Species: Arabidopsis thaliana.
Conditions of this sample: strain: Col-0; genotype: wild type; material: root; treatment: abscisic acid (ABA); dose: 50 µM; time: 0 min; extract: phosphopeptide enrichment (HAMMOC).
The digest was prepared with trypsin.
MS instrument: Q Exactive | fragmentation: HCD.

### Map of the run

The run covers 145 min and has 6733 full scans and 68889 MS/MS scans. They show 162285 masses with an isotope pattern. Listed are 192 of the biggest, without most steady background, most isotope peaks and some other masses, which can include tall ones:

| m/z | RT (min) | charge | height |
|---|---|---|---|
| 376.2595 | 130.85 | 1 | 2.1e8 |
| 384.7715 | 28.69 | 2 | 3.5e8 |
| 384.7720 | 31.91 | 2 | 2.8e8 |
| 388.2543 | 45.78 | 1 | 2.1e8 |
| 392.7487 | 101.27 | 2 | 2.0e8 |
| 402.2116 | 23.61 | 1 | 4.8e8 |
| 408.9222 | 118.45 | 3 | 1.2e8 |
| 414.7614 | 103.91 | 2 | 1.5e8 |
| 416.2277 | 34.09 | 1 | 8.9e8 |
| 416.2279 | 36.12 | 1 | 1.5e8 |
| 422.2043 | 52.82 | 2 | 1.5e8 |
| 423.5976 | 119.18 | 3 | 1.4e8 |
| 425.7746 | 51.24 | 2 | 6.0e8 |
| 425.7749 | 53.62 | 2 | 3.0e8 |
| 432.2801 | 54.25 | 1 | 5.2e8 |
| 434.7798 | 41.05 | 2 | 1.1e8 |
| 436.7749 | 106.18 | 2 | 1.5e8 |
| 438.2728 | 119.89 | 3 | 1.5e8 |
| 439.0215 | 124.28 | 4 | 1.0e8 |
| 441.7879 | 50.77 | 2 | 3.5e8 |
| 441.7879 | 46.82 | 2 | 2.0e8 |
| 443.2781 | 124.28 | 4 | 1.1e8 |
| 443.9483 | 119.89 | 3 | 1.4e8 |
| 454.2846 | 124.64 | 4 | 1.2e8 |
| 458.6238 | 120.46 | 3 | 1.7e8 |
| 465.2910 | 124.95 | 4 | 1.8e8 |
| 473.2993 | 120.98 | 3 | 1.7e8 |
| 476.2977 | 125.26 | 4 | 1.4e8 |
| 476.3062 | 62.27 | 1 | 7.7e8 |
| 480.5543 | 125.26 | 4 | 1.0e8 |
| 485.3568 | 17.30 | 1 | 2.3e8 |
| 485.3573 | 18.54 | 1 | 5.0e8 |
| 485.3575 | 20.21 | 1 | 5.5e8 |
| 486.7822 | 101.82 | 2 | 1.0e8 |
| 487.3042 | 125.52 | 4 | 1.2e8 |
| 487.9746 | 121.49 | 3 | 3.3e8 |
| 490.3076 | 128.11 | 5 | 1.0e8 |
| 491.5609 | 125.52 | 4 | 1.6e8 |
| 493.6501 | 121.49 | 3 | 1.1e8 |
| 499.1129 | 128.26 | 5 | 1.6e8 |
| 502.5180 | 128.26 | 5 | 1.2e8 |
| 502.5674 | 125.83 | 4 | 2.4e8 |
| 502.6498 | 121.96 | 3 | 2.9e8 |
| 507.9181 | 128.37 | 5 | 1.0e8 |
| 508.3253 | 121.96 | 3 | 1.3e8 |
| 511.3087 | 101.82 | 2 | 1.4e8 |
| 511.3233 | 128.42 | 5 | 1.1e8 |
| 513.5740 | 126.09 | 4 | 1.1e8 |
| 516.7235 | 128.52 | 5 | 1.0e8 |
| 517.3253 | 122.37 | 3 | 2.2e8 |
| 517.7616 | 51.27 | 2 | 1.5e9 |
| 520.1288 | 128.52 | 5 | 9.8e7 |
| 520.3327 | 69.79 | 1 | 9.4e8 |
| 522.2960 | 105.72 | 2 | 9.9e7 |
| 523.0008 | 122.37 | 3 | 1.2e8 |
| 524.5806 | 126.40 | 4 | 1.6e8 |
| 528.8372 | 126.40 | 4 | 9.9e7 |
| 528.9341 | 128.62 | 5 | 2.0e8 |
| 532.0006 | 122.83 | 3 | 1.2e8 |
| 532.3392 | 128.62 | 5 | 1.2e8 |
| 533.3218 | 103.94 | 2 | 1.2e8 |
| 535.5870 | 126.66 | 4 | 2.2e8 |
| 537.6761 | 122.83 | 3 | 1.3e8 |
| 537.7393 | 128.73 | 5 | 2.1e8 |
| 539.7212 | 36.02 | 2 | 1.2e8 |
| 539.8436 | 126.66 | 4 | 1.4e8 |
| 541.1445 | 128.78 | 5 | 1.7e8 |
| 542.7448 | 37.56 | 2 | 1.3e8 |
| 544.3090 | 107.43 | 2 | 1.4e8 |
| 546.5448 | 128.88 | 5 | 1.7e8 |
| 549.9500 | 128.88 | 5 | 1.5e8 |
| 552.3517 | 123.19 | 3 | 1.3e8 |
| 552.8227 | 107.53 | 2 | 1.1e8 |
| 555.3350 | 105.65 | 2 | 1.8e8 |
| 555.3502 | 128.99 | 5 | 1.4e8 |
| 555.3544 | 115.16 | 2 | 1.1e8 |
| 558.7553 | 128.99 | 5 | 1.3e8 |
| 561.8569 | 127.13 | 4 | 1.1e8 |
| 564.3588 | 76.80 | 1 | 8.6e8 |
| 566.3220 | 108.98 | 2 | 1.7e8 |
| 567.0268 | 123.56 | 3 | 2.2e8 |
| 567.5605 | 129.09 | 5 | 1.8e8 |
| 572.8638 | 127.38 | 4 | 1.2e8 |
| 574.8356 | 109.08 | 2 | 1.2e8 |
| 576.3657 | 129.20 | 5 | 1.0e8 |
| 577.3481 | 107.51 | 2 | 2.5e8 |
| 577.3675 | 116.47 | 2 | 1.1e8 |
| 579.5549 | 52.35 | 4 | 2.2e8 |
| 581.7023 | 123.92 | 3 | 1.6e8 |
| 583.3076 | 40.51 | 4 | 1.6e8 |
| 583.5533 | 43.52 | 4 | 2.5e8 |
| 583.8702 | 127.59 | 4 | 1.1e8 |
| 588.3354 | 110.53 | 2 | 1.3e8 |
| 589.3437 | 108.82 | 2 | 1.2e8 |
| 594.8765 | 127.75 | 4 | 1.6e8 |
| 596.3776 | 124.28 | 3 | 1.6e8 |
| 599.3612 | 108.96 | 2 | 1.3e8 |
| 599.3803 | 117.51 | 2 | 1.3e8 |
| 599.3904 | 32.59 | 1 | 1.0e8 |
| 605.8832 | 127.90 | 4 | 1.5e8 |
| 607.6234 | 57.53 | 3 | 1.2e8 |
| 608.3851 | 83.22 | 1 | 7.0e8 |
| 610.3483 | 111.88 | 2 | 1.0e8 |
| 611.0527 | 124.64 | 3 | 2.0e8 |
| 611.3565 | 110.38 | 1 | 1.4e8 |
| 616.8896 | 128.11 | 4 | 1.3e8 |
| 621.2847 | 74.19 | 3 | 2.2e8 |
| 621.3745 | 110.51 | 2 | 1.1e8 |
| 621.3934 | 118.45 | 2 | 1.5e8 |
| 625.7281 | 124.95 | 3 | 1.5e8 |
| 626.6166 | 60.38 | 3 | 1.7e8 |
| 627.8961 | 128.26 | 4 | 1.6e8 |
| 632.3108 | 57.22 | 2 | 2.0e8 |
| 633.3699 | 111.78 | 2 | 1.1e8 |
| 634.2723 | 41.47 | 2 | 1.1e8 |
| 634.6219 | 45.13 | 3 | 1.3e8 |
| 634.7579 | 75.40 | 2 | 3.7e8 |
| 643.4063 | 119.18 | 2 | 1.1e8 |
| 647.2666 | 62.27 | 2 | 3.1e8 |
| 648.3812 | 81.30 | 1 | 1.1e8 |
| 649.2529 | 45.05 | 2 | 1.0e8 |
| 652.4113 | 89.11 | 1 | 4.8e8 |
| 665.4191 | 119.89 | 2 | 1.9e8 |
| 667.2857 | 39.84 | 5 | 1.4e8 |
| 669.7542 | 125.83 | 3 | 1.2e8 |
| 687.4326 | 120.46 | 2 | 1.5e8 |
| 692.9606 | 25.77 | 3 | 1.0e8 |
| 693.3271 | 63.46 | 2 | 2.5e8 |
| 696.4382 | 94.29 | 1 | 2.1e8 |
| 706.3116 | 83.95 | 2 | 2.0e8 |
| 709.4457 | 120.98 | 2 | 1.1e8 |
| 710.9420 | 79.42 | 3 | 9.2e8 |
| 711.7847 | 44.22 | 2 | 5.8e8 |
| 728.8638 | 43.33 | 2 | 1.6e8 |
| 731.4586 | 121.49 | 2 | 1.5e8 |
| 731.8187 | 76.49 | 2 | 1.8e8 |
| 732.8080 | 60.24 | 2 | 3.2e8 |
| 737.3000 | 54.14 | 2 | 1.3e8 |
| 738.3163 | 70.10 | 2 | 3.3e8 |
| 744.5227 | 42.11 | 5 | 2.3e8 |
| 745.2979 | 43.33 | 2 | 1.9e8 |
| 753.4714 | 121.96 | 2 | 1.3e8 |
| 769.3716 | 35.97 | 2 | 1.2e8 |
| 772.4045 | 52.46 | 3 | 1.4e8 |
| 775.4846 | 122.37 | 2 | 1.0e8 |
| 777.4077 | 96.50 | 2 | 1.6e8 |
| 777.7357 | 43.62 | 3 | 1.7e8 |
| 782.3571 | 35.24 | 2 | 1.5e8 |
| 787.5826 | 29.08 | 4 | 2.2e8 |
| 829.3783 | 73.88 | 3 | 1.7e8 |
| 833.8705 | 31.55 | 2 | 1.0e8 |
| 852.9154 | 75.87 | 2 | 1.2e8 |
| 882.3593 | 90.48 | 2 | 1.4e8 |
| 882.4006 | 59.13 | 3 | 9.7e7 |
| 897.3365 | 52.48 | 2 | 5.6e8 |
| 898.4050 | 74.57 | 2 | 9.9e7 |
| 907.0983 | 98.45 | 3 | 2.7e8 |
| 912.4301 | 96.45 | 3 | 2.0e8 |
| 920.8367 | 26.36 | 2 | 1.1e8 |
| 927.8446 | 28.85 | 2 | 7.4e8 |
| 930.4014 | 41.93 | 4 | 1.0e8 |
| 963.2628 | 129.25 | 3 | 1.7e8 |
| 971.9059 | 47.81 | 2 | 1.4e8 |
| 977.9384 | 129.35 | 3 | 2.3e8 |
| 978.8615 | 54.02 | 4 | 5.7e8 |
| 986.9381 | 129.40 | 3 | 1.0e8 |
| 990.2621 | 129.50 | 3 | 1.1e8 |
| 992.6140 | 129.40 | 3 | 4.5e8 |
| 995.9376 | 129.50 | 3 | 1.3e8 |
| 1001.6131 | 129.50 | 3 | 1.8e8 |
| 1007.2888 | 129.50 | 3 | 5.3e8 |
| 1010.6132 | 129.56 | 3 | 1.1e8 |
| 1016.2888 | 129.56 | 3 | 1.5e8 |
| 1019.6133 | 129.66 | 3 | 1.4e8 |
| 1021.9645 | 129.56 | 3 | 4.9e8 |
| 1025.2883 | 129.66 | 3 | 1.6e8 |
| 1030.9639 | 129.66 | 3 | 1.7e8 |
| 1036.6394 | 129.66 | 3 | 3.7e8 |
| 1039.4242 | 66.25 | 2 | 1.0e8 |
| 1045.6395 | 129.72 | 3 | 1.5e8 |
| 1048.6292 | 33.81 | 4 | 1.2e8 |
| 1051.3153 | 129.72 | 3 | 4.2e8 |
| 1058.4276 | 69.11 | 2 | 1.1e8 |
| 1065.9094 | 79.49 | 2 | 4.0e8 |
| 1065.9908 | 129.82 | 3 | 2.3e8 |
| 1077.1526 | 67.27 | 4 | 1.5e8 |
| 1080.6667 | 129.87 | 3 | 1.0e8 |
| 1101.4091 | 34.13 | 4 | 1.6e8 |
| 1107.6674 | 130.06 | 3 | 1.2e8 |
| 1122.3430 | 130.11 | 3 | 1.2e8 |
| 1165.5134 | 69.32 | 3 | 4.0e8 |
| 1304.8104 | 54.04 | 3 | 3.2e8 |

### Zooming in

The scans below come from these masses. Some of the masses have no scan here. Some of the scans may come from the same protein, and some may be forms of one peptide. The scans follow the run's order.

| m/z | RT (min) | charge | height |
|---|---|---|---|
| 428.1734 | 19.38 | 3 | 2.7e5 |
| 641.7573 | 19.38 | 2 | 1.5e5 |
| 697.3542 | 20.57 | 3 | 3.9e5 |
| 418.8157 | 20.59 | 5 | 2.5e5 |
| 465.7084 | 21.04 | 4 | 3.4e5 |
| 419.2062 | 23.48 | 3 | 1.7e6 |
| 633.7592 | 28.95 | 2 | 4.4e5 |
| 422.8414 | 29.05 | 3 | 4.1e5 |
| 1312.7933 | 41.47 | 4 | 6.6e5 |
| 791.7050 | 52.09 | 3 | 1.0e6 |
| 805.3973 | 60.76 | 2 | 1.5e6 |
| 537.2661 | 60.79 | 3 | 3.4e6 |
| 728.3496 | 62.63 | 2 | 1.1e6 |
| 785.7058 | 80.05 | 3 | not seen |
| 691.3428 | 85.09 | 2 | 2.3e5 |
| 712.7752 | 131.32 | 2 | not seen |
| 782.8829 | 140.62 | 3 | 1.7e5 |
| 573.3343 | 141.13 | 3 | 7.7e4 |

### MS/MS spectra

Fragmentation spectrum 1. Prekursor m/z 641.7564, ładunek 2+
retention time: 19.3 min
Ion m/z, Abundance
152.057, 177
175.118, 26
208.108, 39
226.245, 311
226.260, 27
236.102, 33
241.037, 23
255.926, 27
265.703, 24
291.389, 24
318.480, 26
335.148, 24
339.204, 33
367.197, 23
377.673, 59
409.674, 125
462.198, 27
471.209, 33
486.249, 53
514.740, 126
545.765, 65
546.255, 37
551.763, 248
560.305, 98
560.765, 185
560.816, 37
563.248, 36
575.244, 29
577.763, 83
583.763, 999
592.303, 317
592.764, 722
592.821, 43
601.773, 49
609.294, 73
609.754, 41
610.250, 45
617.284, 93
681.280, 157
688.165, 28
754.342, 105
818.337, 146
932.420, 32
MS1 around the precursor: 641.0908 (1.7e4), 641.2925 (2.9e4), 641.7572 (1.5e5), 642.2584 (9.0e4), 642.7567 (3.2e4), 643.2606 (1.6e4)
Matched peaks: 592.764 [precursor-H3PO4++] | 681.280 [y5+] | 818.337 [y6+] | 514.740 [y8++] | 409.674 [y6++] | 754.342 [y6-CH4SO+] | 617.284 [y5-CH4SO+] | 377.673 [y6-CH4SO++] | 610.250 [precursor-CH4SO++ iso1] | 609.754 [precursor-CH4SO++] | 175.118 [y1+] | 335.148 [y2+] | 367.197 [b4-H3PO4+]
Assignment: SS[Phospho]PIHAM[Oxidation]QC[Carbamidomethyl]R
Est. probability: 0.65
Alternatives: S[Phospho]SPIHAM[Oxidation]QC[Carbamidomethyl]R (0.35)
Localization is not certain.
From: DNA (cytosine-5)-methyltransferase DRM2 (DRM2, Q9M548)

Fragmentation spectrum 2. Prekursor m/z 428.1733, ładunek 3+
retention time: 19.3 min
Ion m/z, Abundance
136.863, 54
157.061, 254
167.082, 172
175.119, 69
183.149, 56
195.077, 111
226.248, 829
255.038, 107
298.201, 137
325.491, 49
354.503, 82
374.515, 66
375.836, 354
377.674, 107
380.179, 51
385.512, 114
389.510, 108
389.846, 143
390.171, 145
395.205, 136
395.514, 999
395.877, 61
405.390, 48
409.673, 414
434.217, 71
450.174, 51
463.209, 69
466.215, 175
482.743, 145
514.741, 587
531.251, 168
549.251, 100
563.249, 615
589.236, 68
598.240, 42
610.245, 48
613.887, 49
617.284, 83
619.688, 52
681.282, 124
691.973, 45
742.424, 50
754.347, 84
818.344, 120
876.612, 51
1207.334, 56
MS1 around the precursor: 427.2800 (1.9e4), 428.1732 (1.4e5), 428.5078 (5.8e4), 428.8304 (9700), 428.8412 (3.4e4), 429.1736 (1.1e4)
Matched peaks: 395.514 [precursor-H3PO4+++] | 514.741 [y8++] | 409.673 [y6++] | 157.061 [b2-H3PO4+] | 466.215 [y7++] | 482.743 [y8-CH4SO++] | 681.282 [y5+] | 818.344 [y6+] | 255.038 [b2+] | 377.674 [y6-CH4SO++] | 549.251 [y9-H3PO4++] | 754.347 [y6-CH4SO+] | 617.284 [y5-CH4SO+] | 434.217 [y7-CH4SO++] | 463.209 [y3+] | 175.119 [y1+] | 589.236 [y9-H2O++] | 610.245 [y4+] | 598.240 [y9++]
Assignment: SS[Phospho]PIHAM[Oxidation]QC[Carbamidomethyl]R
Est. probability: 0.95
Alternatives: none in contention
From: DNA (cytosine-5)-methyltransferase DRM2 (DRM2, Q9M548)

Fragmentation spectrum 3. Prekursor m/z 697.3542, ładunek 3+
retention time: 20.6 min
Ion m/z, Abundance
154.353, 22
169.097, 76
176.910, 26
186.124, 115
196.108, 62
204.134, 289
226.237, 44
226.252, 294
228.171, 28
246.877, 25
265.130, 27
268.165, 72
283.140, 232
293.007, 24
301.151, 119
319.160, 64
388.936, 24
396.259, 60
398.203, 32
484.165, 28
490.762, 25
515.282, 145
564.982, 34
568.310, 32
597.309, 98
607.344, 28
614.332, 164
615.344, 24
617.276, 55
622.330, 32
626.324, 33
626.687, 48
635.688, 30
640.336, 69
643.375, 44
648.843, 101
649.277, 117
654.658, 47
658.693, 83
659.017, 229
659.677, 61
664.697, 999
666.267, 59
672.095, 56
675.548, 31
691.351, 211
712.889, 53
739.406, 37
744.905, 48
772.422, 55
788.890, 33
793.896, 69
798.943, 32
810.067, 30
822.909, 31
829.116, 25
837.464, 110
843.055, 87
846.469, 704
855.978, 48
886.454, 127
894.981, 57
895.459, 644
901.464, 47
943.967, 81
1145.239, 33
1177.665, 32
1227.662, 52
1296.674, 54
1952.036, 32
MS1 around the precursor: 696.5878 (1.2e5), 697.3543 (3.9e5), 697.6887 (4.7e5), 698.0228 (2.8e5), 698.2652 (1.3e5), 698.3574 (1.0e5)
Matched peaks: 664.697 [precursor-H3PO4+++] | 846.469 [y16-H3PO4++] | 895.459 [y16++] | 204.134 [y2+] | 283.140 [b3-H2O+] | 659.017 [y18+++] | 691.351 [precursor-H2O+++] | 614.332 [y11++] | 515.282 [y5+] | 886.454 [b16++] | 301.151 [b3+] | 186.124 [y2-H2O+] | 837.464 [b16-H3PO4++] | 648.843 [y12-H3PO4++] | 597.309 [y16+++] | 943.967 [b17++] | 169.097 [internal-PA] | 268.165 [internal-PAV] | 319.160 [y3+] | 396.259 [internal-KPAV] | 894.981 [b17-H3PO4++] | 772.422 [y7+] | 1296.674 [y12-H3PO4+] | 712.889 [y13-H3PO4++] | 1227.662 [y11+] | 901.464 [y8+] | 643.375 [y6+] | 739.406 [b14-H3PO4++] | 398.203 [b4+] | 568.310 [b6+] | 228.171 [internal-VK]
Assignment: DGKPAVKS[Phospho]PTKEEKPVDGK
Est. probability: 0.99
Alternatives: none in contention
From: At4g12580 (At4g12580, Q9SU28)

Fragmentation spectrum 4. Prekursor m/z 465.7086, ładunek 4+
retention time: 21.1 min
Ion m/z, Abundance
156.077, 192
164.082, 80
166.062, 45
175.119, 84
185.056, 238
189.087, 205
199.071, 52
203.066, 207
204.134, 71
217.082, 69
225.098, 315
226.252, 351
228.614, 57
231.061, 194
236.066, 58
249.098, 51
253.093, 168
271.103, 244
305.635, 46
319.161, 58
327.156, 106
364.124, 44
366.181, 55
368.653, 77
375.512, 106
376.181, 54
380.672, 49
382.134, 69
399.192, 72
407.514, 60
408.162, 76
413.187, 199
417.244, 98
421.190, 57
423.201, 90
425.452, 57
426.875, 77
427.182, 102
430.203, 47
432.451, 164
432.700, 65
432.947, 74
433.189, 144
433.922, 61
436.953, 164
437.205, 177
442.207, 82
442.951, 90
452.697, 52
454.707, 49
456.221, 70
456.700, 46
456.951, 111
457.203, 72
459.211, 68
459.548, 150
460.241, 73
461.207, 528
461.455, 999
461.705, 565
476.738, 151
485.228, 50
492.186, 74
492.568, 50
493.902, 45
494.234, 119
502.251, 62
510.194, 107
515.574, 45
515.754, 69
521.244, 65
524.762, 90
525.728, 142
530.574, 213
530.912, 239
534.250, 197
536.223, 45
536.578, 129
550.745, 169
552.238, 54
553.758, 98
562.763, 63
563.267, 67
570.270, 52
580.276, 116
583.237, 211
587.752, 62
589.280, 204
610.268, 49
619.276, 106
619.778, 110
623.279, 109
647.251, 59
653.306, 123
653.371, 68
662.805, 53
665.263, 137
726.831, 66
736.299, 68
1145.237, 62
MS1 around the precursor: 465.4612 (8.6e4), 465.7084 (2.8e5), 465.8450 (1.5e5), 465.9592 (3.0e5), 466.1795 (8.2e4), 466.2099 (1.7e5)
Matched peaks: 461.455 [precursor-NH3++++] | 461.705 [precursor-NH3++++ iso1] | 461.207 [precursor-H2O++++] | 225.098 [a2+] | 271.103 [y2+] | 530.912 [b14+++ iso1] | 530.574 [b14+++] | 589.280 [b11-H2O++] | 413.187 [y10+++] | 437.205 [y15++++ iso1] | 550.745 [y9++] | 253.093 [b2+] | 436.953 [y15++++] | 665.263 [y5+] | 536.578 [y14+++] | 494.234 [b9++] | 619.778 [y10++ iso1] | 623.279 [b6+] | 510.194 [b5+] | 619.276 [y10++] | 375.512 [b10+++] | 553.758 [b10-H2O++] | 442.207 [b12+++] | 368.653 [y6++] | 408.162 [y3+] | 492.186 [b5-H2O+] | 399.192 [b11+++] | 382.134 [b3+] | 736.299 [y6+] | 563.267 [b10++ iso1] | 726.831 [b13++] | 562.763 [b10++] | 502.251 [internal-HLNH] | 647.251 [y5-H2O+] | 236.066 [b2-NH3+] | 662.805 [b12++] | 485.228 [b9-H2O++] | 380.672 [b7++] | 610.268 [y10-H2O++] | 536.223 [y4+] | 364.124 [b3-H2O+]
Assignment: N[Deamidated]HEGALHLNHAEQHHD
Est. probability: 0.98
Alternatives: none in contention
From: Cysteine proteinase inhibitor 6 (CYS6, Q8H0X6)

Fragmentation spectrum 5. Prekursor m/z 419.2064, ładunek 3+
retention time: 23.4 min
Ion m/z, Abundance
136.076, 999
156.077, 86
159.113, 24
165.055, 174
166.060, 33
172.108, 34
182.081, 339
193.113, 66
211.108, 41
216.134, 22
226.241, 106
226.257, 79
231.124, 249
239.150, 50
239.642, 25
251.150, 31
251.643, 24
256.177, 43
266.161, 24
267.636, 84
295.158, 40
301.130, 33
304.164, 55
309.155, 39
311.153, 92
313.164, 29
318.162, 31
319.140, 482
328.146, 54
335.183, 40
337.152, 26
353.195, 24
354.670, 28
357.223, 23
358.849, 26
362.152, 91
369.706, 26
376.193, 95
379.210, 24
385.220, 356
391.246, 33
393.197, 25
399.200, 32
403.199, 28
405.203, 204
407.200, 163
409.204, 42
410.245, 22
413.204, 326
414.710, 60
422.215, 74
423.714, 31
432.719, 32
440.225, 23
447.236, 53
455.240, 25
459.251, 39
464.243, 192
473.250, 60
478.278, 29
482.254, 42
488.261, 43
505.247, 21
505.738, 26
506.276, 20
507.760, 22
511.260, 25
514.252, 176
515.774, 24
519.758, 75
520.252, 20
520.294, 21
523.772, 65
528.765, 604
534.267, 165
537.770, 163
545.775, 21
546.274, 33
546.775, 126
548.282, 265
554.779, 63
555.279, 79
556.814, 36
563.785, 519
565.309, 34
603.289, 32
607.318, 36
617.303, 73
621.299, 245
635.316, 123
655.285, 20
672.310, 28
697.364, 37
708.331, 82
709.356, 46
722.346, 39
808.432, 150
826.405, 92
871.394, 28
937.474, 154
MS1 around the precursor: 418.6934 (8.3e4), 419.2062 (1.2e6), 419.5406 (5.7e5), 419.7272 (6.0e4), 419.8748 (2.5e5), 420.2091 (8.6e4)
Matched peaks: 413.204 [precursor-H2O+++] | 621.299 [y5+] | 311.153 [y5++] | 708.331 [y6+] | 555.279 [y10++ iso1] | 554.779 [y10++] | 546.274 [y10-NH3++] | 603.289 [y5-H2O+] | 354.670 [y6++] | 545.775 [y10-H2O++]
Assignment: M[Oxidation]SSLLSPVT[Phospho]PK
Est. probability: 0.70
Alternatives: none in contention
From: Uncharacterized protein (Q9FLG4), if the peptide is right

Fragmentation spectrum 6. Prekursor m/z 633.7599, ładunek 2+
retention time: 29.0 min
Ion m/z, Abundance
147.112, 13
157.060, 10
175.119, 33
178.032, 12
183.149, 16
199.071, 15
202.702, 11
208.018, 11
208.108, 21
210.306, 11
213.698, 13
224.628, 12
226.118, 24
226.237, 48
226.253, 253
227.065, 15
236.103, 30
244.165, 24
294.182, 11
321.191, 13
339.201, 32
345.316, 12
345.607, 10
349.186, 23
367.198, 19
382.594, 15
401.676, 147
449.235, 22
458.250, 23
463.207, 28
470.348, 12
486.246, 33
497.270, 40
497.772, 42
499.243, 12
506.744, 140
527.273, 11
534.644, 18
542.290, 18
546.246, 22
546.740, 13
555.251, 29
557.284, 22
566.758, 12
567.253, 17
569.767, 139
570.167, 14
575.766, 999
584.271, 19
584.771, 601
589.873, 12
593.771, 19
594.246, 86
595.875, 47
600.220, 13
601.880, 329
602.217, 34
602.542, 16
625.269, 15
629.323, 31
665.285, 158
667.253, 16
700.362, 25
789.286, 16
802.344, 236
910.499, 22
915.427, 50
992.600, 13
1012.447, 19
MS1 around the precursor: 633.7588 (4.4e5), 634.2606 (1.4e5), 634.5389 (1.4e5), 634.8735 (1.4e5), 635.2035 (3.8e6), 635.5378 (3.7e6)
Matched peaks: 584.771 [precursor-H3PO4++] | 802.344 [y6+] | 665.285 [y5+] | 401.676 [y6++] | 506.744 [y8++] | 594.246 [y4+] | 915.427 [y7+] | 175.119 [y1+] | 463.207 [y3+] | 367.198 [b4-H3PO4+] | 157.060 [b2-H3PO4+]
Assignment: SS[Phospho]PIHAMQC[Carbamidomethyl]R
Est. probability: 0.50
Alternatives: S[Phospho]SPIHAMQC[Carbamidomethyl]R (0.50)
Localization is not certain.
From: DNA (cytosine-5)-methyltransferase DRM2 (DRM2, Q9M548)

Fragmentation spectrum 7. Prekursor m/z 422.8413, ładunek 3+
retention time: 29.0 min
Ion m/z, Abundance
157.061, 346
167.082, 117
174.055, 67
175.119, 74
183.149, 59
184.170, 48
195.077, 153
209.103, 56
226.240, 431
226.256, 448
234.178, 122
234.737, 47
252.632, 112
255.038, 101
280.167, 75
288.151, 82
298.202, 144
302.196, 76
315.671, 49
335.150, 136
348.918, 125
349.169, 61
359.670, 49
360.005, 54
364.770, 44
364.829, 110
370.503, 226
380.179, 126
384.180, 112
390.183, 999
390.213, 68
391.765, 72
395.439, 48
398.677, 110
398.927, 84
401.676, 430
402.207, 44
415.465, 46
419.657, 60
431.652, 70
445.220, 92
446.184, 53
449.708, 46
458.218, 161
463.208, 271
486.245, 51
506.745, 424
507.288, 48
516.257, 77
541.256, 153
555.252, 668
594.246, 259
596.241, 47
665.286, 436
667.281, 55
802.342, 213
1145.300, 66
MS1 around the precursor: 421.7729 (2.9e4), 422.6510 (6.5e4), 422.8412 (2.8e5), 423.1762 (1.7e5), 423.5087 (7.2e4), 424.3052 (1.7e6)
Compared with scan 2, this peptide measures about 16.00 Da lighter. Recurring here: scan 2's b2+, y1+ and y3+. Moved by the same mass, divided by the ion's charge: scan 2's y4+ to 594.246, y5+ to 665.286, y6+ to 802.342, y6++ to 401.676, y7++ to 458.218.
Matched peaks: 390.183 [precursor-H3PO4+++] | 665.286 [y5+] | 401.676 [y6++] | 506.745 [y8++] | 157.061 [b2-H3PO4+] | 463.208 [y3+] | 594.246 [y4+] | 802.342 [y6+] | 458.218 [y7++] | 541.256 [y9-H3PO4++] | 335.150 [y2+] | 252.632 [b5-H3PO4++] | 255.038 [b2+] | 288.151 [b6-H3PO4++] | 175.119 [y1+] | 209.103 [internal-HA] | 446.184 [y3-NH3+] | 449.708 [y7-NH3++]
Assignment: SS[Phospho]PIHAMQC[Carbamidomethyl]R
Est. probability: 0.95
Alternatives: none in contention
From: DNA (cytosine-5)-methyltransferase DRM2 (DRM2, Q9M548)

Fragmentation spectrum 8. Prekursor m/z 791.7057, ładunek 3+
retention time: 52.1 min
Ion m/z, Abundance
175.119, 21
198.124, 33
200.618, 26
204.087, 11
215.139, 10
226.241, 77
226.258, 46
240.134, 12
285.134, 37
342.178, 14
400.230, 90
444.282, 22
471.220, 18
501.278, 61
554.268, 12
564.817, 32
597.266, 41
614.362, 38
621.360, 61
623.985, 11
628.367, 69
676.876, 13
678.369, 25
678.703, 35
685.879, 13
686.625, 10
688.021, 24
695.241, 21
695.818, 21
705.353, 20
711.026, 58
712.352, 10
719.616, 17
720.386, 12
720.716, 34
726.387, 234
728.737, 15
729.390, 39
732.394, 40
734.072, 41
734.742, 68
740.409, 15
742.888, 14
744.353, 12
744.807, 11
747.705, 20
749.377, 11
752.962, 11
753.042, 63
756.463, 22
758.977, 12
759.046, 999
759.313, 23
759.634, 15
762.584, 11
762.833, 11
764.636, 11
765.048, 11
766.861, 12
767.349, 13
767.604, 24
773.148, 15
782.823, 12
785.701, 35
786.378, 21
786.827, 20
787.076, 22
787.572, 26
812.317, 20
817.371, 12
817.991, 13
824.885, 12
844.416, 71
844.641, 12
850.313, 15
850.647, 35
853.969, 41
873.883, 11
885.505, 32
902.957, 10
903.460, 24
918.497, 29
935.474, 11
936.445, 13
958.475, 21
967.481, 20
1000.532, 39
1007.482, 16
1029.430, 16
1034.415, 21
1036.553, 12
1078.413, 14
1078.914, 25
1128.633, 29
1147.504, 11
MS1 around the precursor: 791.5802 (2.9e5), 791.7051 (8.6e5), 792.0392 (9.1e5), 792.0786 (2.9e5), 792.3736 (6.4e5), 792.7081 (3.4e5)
Matched peaks: 759.046 [precursor-H3PO4+++] | 628.367 [y6+] | 621.360 [y11++] | 853.969 [y16-H3PO4++] | 1000.532 [y9+] | 785.701 [precursor-H2O+++] | 885.505 [y8+] | 564.817 [y10++] | 918.497 [y17-H3PO4++] | 1128.633 [y10+] | 688.021 [y18+++] | 444.282 [y4+] | 756.463 [y7+] | 695.818 [b13-H3PO4++] | 1034.415 [b10-H3PO4+] | 695.241 [b7-H3PO4+] | 958.475 [y17-H2O++] | 967.481 [y17++] | 471.220 [b5-H3PO4+] | 342.178 [b4-H3PO4+] | 676.876 [y12-H2O++] | 685.879 [y12++] | 744.807 [b13++] | 1147.504 [b11-H3PO4+] | 902.957 [y16++]
Assignment: S[Phospho]GSKEGS[Phospho]PLEIKDEKPSPSLK
Est. probability: 0.70
Alternatives: SGS[Phospho]KEGS[Phospho]PLEIKDEKPSPSLK (0.25)
Localization is not certain.
From: Protein IQ-DOMAIN 28 (IQD28, Q8GZ87)

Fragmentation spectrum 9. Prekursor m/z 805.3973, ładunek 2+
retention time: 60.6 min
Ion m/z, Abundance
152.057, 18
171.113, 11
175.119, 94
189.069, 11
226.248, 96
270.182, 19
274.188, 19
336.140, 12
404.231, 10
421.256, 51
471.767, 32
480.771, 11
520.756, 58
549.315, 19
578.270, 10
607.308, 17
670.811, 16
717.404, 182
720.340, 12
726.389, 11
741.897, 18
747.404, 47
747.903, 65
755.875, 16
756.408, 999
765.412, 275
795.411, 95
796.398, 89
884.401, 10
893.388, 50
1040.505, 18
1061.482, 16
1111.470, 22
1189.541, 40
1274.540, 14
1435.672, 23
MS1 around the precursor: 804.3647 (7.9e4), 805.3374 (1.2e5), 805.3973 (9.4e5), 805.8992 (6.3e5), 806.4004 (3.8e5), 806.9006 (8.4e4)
Matched peaks: 756.408 [precursor-H3PO4++] | 717.404 [y6+] | 795.411 [b8-H3PO4+] | 175.119 [y1+] | 796.398 [precursor-H2O++] | 520.756 [y8++] | 421.256 [y3+] | 893.388 [b8+] | 1189.541 [b11+] | 471.767 [y8-H3PO4++] | 1435.672 [b13+] | 274.188 [y2+] | 270.182 [b3+] | 549.315 [y4+] | 1040.505 [y8+] | 1061.482 [b10+] | 670.811 [y11++] | 720.340 [y12++] | 726.389 [b7+] | 171.113 [b2+] | 884.401 [y7+] | 578.270 [y9++] | 404.231 [y3-NH3+]
Assignment: GLVANDRS[Phospho]PAQFVR
Est. probability: 0.99
Alternatives: none in contention
From: PTI1-like tyrosine-protein kinase 3 (PTI13, B9DFG5)

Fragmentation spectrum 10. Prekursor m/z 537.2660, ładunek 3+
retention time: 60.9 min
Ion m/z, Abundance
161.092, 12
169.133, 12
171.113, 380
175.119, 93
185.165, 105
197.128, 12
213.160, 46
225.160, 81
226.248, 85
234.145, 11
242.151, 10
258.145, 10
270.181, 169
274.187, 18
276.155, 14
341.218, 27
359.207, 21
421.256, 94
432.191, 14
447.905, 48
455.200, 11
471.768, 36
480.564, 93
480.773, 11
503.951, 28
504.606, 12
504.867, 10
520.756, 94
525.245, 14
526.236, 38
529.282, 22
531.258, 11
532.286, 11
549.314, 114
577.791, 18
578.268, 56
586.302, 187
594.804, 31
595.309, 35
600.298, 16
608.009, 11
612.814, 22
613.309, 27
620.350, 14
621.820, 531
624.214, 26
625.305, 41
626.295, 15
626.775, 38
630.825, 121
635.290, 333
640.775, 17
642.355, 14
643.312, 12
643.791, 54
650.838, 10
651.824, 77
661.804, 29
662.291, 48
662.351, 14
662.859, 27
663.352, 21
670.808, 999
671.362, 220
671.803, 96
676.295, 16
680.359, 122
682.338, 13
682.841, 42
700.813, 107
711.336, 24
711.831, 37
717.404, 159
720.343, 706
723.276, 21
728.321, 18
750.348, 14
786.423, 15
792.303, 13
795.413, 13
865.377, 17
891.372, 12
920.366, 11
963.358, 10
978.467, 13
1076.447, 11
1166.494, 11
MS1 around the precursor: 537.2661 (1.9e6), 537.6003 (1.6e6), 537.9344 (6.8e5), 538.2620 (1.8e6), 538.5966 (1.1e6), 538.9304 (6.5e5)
Same neutral mass as scan 9, in a different charge state and at about the same time. The peaks in common include scan 9's y2+, y3+, y4+, y6+, y8++, y9++, y11++ and y12++.
Matched peaks: 670.808 [y11++] | 720.343 [y12++] | 621.820 [y11-H3PO4++] | 171.113 [b2+] | 635.290 [y10++] | 586.302 [y10-H3PO4++] | 270.181 [b3+] | 717.404 [y6+] | 549.314 [y4+] | 185.165 [internal-LV-CO] | 421.256 [y3+] | 520.756 [y8++] | 480.564 [y12+++] | 175.119 [y1+] | 578.268 [y9++] | 662.291 [y11-NH3++] | 213.160 [internal-LV] | 626.775 [y10-NH3++] | 711.831 [y12-NH3++] | 471.768 [y8-H3PO4++] | 661.804 [y11-H2O++] | 341.218 [b4+] | 711.336 [y12-H2O++] | 529.282 [y9-H3PO4++] | 359.207 [y6++] | 274.187 [y2+] | 786.423 [y7-H3PO4+] | 620.350 [y5+] | 795.413 [b8-H3PO4+] | 504.606 [precursor-H3PO4+++] | 531.258 [precursor-H2O+++] | 532.286 [y4-NH3+]
Assignment: GLVANDRS[Phospho]PAQFVR
Est. probability: 0.99
Alternatives: none in contention
From: PTI1-like tyrosine-protein kinase 3 (PTI13, B9DFG5)

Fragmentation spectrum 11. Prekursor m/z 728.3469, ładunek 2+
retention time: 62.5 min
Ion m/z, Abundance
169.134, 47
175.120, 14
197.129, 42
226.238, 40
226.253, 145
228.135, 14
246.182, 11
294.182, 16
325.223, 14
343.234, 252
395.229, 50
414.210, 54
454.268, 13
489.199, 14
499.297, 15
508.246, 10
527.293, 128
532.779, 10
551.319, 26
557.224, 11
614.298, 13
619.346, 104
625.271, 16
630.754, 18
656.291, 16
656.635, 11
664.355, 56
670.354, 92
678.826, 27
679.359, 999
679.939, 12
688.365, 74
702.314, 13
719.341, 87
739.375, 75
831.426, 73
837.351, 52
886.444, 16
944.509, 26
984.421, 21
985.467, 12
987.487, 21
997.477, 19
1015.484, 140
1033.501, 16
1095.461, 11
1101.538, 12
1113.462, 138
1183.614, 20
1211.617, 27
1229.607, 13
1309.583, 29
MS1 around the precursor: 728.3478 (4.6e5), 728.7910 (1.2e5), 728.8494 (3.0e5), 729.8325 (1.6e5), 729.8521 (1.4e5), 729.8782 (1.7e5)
Matched peaks: 679.359 [precursor-H3PO4++] | 343.234 [y3+] | 1015.484 [b9-H3PO4+] | 1113.462 [b9+] | 527.293 [b5-H3PO4+] | 619.346 [y5+] | 719.341 [precursor-H2O++] | 739.375 [b7-H3PO4+] | 831.426 [y7+] | 414.210 [b4-H3PO4+] | 837.351 [b7+] | 169.134 [internal-PV-CO] | 197.129 [internal-PV] | 1309.583 [b11+] | 1211.617 [b11-H3PO4+] | 944.509 [y8+] | 984.421 [b8+] | 886.444 [b8-H3PO4+] | 625.271 [b5+] | 325.223 [y3-H2O+] | 489.199 [internal-PDFE] | 454.268 [y4-H2O+] | 246.182 [y2+] | 1095.461 [b9-H2O+] | 508.246 [b9-H3PO4++]
Assignment: RTSS[Phospho]IPDFEPVK
Est. probability: 0.55
Alternatives: RTS[Phospho]SIPDFEPVK (0.30); RT[Phospho]SSIPDFEPVK (0.15)
Localization is not certain.
From: F-box protein (DUF295) (ATFDB2, Q9SXC7)

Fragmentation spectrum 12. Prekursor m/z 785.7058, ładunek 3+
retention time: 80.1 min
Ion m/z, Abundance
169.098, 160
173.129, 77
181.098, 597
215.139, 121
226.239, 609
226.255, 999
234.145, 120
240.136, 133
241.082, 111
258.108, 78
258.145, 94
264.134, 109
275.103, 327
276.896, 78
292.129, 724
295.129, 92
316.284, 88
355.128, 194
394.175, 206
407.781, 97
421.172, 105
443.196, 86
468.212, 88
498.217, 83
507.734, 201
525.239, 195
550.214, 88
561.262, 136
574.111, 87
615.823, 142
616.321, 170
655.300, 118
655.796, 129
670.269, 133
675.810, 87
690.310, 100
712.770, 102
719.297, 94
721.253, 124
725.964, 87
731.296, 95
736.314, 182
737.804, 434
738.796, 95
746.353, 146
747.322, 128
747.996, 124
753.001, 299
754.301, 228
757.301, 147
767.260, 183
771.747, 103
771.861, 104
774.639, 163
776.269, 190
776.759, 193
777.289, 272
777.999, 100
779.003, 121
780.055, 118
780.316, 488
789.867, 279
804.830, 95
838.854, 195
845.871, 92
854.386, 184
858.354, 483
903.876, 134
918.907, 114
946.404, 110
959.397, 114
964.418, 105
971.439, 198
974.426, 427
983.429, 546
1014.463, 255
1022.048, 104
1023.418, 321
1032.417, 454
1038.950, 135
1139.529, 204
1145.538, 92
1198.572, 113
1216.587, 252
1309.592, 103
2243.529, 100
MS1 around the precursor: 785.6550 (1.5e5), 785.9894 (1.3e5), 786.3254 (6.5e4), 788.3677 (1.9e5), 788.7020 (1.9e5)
Matched peaks: 292.129 [y5++] | 858.354 [y8+] | 1216.587 [b11+] | 1139.529 [y11+] | 971.439 [y9+] | 355.128 [y3+] | 757.301 [y7+] | 561.262 [y11-H2O++] | 670.269 [y6+] | 215.139 [a2+] | 1198.572 [b11-H2O+] | 421.172 [y8-NH3++] | 1145.538 [b10+] | 468.212 [y4+]
Assignment: ELQEFKPASDAPAITSSDLGC[Trioxidation]K
Est. probability: 0.40
Alternatives: none in contention
From: Cysteine proteinase inhibitor 6 (CYS6, Q8H0X6), if the peptide is right

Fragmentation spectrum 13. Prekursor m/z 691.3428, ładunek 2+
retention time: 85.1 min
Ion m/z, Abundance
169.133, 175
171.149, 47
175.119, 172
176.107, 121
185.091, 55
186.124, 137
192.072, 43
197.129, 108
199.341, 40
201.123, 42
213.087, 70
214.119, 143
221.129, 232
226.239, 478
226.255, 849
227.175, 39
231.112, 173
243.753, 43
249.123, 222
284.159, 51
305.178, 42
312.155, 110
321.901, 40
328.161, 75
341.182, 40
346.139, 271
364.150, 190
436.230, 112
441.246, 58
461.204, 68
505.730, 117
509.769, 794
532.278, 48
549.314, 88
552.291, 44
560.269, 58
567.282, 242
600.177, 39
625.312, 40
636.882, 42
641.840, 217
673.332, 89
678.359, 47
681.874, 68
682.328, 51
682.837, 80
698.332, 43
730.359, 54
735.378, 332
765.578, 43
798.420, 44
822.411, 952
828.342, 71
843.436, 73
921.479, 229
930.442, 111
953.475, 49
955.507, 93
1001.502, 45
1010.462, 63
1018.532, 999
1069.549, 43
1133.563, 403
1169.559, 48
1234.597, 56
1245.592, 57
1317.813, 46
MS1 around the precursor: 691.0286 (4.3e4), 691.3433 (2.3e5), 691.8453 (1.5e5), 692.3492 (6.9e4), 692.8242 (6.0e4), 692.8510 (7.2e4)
Matched peaks: 1018.532 [y9+] | 822.411 [y7+] | 509.769 [y9++] | 1133.563 [y10+] | 735.378 [y6+] | 346.139 [b3-H2O+] | 567.282 [y10++] | 221.129 [a2+] | 921.479 [y8+] | 249.123 [b2+] | 364.150 [b3+] | 169.133 [internal-PV-CO] | 231.112 [b2-H2O+] | 175.119 [y1+] | 436.230 [y3+] | 312.155 [internal-DPV] | 197.129 [internal-PV] | 549.314 [y4+] | 213.087 [internal-DP] | 461.204 [b4+] | 560.269 [b5+] | 1234.597 [y11+] | 185.091 [internal-DP-CO] | 284.159 [internal-PVS] | 532.278 [a5+] | 678.359 [y5+] | 1001.502 [y9-NH3+] | 341.182 [internal-PVSG]
Assignment: FTDPVSGELFNR
Est. probability: 0.99
Alternatives: none in contention
From: Alkaline-phosphatase-like family protein (At4g29690, Q9SU82)

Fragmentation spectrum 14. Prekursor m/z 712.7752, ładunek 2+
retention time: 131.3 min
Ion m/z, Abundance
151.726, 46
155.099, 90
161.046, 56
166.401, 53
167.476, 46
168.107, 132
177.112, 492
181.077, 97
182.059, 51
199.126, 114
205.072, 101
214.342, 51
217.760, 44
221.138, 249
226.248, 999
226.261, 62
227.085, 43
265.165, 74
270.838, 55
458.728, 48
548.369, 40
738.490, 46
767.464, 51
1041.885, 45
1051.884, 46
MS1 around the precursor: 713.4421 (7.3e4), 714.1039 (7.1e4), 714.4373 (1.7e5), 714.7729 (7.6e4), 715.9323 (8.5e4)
Matched peaks: 767.464 [y6+]
Assignment: YS[Phospho]S[Phospho]C[Carbamidomethyl]REPPLR
Est. probability: 0.30
Alternatives: Y[Phospho]S[Phospho]SC[Carbamidomethyl]REPPLR (0.10); Y[Phospho]SS[Phospho]C[Carbamidomethyl]REPPLR (0.05)
Localization is not certain.
From: Uncharacterized protein (At5g41420, B3H6X1), if the peptide is right

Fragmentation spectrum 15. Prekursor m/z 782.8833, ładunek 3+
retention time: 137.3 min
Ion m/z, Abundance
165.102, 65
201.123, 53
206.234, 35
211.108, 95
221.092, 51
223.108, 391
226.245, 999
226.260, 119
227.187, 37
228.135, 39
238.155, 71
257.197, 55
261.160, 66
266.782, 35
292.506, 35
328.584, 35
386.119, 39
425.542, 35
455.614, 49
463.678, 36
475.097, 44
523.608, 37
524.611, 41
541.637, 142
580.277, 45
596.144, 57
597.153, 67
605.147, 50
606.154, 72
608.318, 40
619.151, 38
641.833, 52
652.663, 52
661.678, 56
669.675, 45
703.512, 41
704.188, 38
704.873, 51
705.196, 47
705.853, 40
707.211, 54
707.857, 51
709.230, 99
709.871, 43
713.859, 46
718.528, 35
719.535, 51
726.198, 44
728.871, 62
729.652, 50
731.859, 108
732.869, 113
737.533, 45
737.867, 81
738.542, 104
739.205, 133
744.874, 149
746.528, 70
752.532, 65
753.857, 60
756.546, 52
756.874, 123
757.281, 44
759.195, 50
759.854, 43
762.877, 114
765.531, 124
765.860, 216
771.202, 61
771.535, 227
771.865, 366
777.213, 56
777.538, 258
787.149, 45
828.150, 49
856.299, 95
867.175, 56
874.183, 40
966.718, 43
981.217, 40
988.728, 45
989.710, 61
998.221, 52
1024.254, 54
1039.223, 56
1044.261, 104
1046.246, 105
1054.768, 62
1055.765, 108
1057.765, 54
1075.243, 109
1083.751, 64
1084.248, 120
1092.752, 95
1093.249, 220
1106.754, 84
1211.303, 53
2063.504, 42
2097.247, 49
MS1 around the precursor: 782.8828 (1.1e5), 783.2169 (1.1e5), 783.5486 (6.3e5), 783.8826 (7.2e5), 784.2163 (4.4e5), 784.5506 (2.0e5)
Matched peaks: no assignments
Assignment: no reliable match

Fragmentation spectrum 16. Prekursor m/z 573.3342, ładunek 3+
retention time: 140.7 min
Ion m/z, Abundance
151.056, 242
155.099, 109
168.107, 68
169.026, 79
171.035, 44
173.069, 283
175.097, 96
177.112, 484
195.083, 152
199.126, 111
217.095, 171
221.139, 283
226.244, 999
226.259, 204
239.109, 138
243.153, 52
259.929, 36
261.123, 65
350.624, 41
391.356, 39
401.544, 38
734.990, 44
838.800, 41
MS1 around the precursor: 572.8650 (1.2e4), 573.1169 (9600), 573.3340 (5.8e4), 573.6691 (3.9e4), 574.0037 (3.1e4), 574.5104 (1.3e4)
Matched peaks: no assignments
Assignment: unassigned

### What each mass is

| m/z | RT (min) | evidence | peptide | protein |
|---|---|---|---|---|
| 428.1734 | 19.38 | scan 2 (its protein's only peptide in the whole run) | SS[Phospho]PIHAM[Oxidation]QC[Carbamidomethyl]R | DRM2 (rests on one peptide) |
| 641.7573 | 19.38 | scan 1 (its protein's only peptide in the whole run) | SS[Phospho]PIHAM[Oxidation]QC[Carbamidomethyl]R (site uncertain) | DRM2 (rests on one peptide) |
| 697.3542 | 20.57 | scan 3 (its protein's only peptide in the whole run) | DGKPAVKS[Phospho]PTKEEKPVDGK | At4g12580 (Q9SU28) (rests on one peptide) |
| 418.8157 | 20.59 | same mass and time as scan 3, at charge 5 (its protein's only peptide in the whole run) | DGKPAVKS[Phospho]PTKEEKPVDGK | At4g12580 (Q9SU28) (rests on one peptide) |
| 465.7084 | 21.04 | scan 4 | N[Deamidated]HEGALHLNHAEQHHD | CYS6 |
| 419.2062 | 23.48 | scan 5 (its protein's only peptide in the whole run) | M[Oxidation]SSLLSPVT[Phospho]PK (uncertain) | Uncharacterized protein (Q9FLG4), if the peptide is right (rests on one peptide) |
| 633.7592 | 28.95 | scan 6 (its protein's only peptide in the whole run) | SS[Phospho]PIHAMQC[Carbamidomethyl]R (site uncertain) | DRM2 (rests on one peptide) |
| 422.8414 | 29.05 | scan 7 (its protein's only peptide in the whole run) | SS[Phospho]PIHAMQC[Carbamidomethyl]R | DRM2 (rests on one peptide) |
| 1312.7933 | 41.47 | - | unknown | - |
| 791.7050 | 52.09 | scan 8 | S[Phospho]GSKEGS[Phospho]PLEIKDEKPSPSLK (site uncertain) | IQD28 |
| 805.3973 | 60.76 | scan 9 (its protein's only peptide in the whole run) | GLVANDRS[Phospho]PAQFVR | PTI13 (rests on one peptide) |
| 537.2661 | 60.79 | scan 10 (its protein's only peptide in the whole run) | GLVANDRS[Phospho]PAQFVR | PTI13 (rests on one peptide) |
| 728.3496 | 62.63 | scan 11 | RTSS[Phospho]IPDFEPVK (site uncertain) | ATFDB2 |
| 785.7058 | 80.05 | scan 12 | ELQEFKPASDAPAITSSDLGC[Trioxidation]K (only a guess) | CYS6, if the peptide is right |
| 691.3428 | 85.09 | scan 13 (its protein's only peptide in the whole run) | FTDPVSGELFNR | Alkaline-phosphatase-like family protein (Q9SU82) (rests on one peptide) |
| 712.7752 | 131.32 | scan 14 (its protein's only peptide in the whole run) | YS[Phospho]S[Phospho]C[Carbamidomethyl]REPPLR (only a guess) | Uncharacterized protein (B3H6X1), if the peptide is right (rests on one peptide) |
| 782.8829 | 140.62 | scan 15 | unknown | - |
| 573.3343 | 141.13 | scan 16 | unknown | - |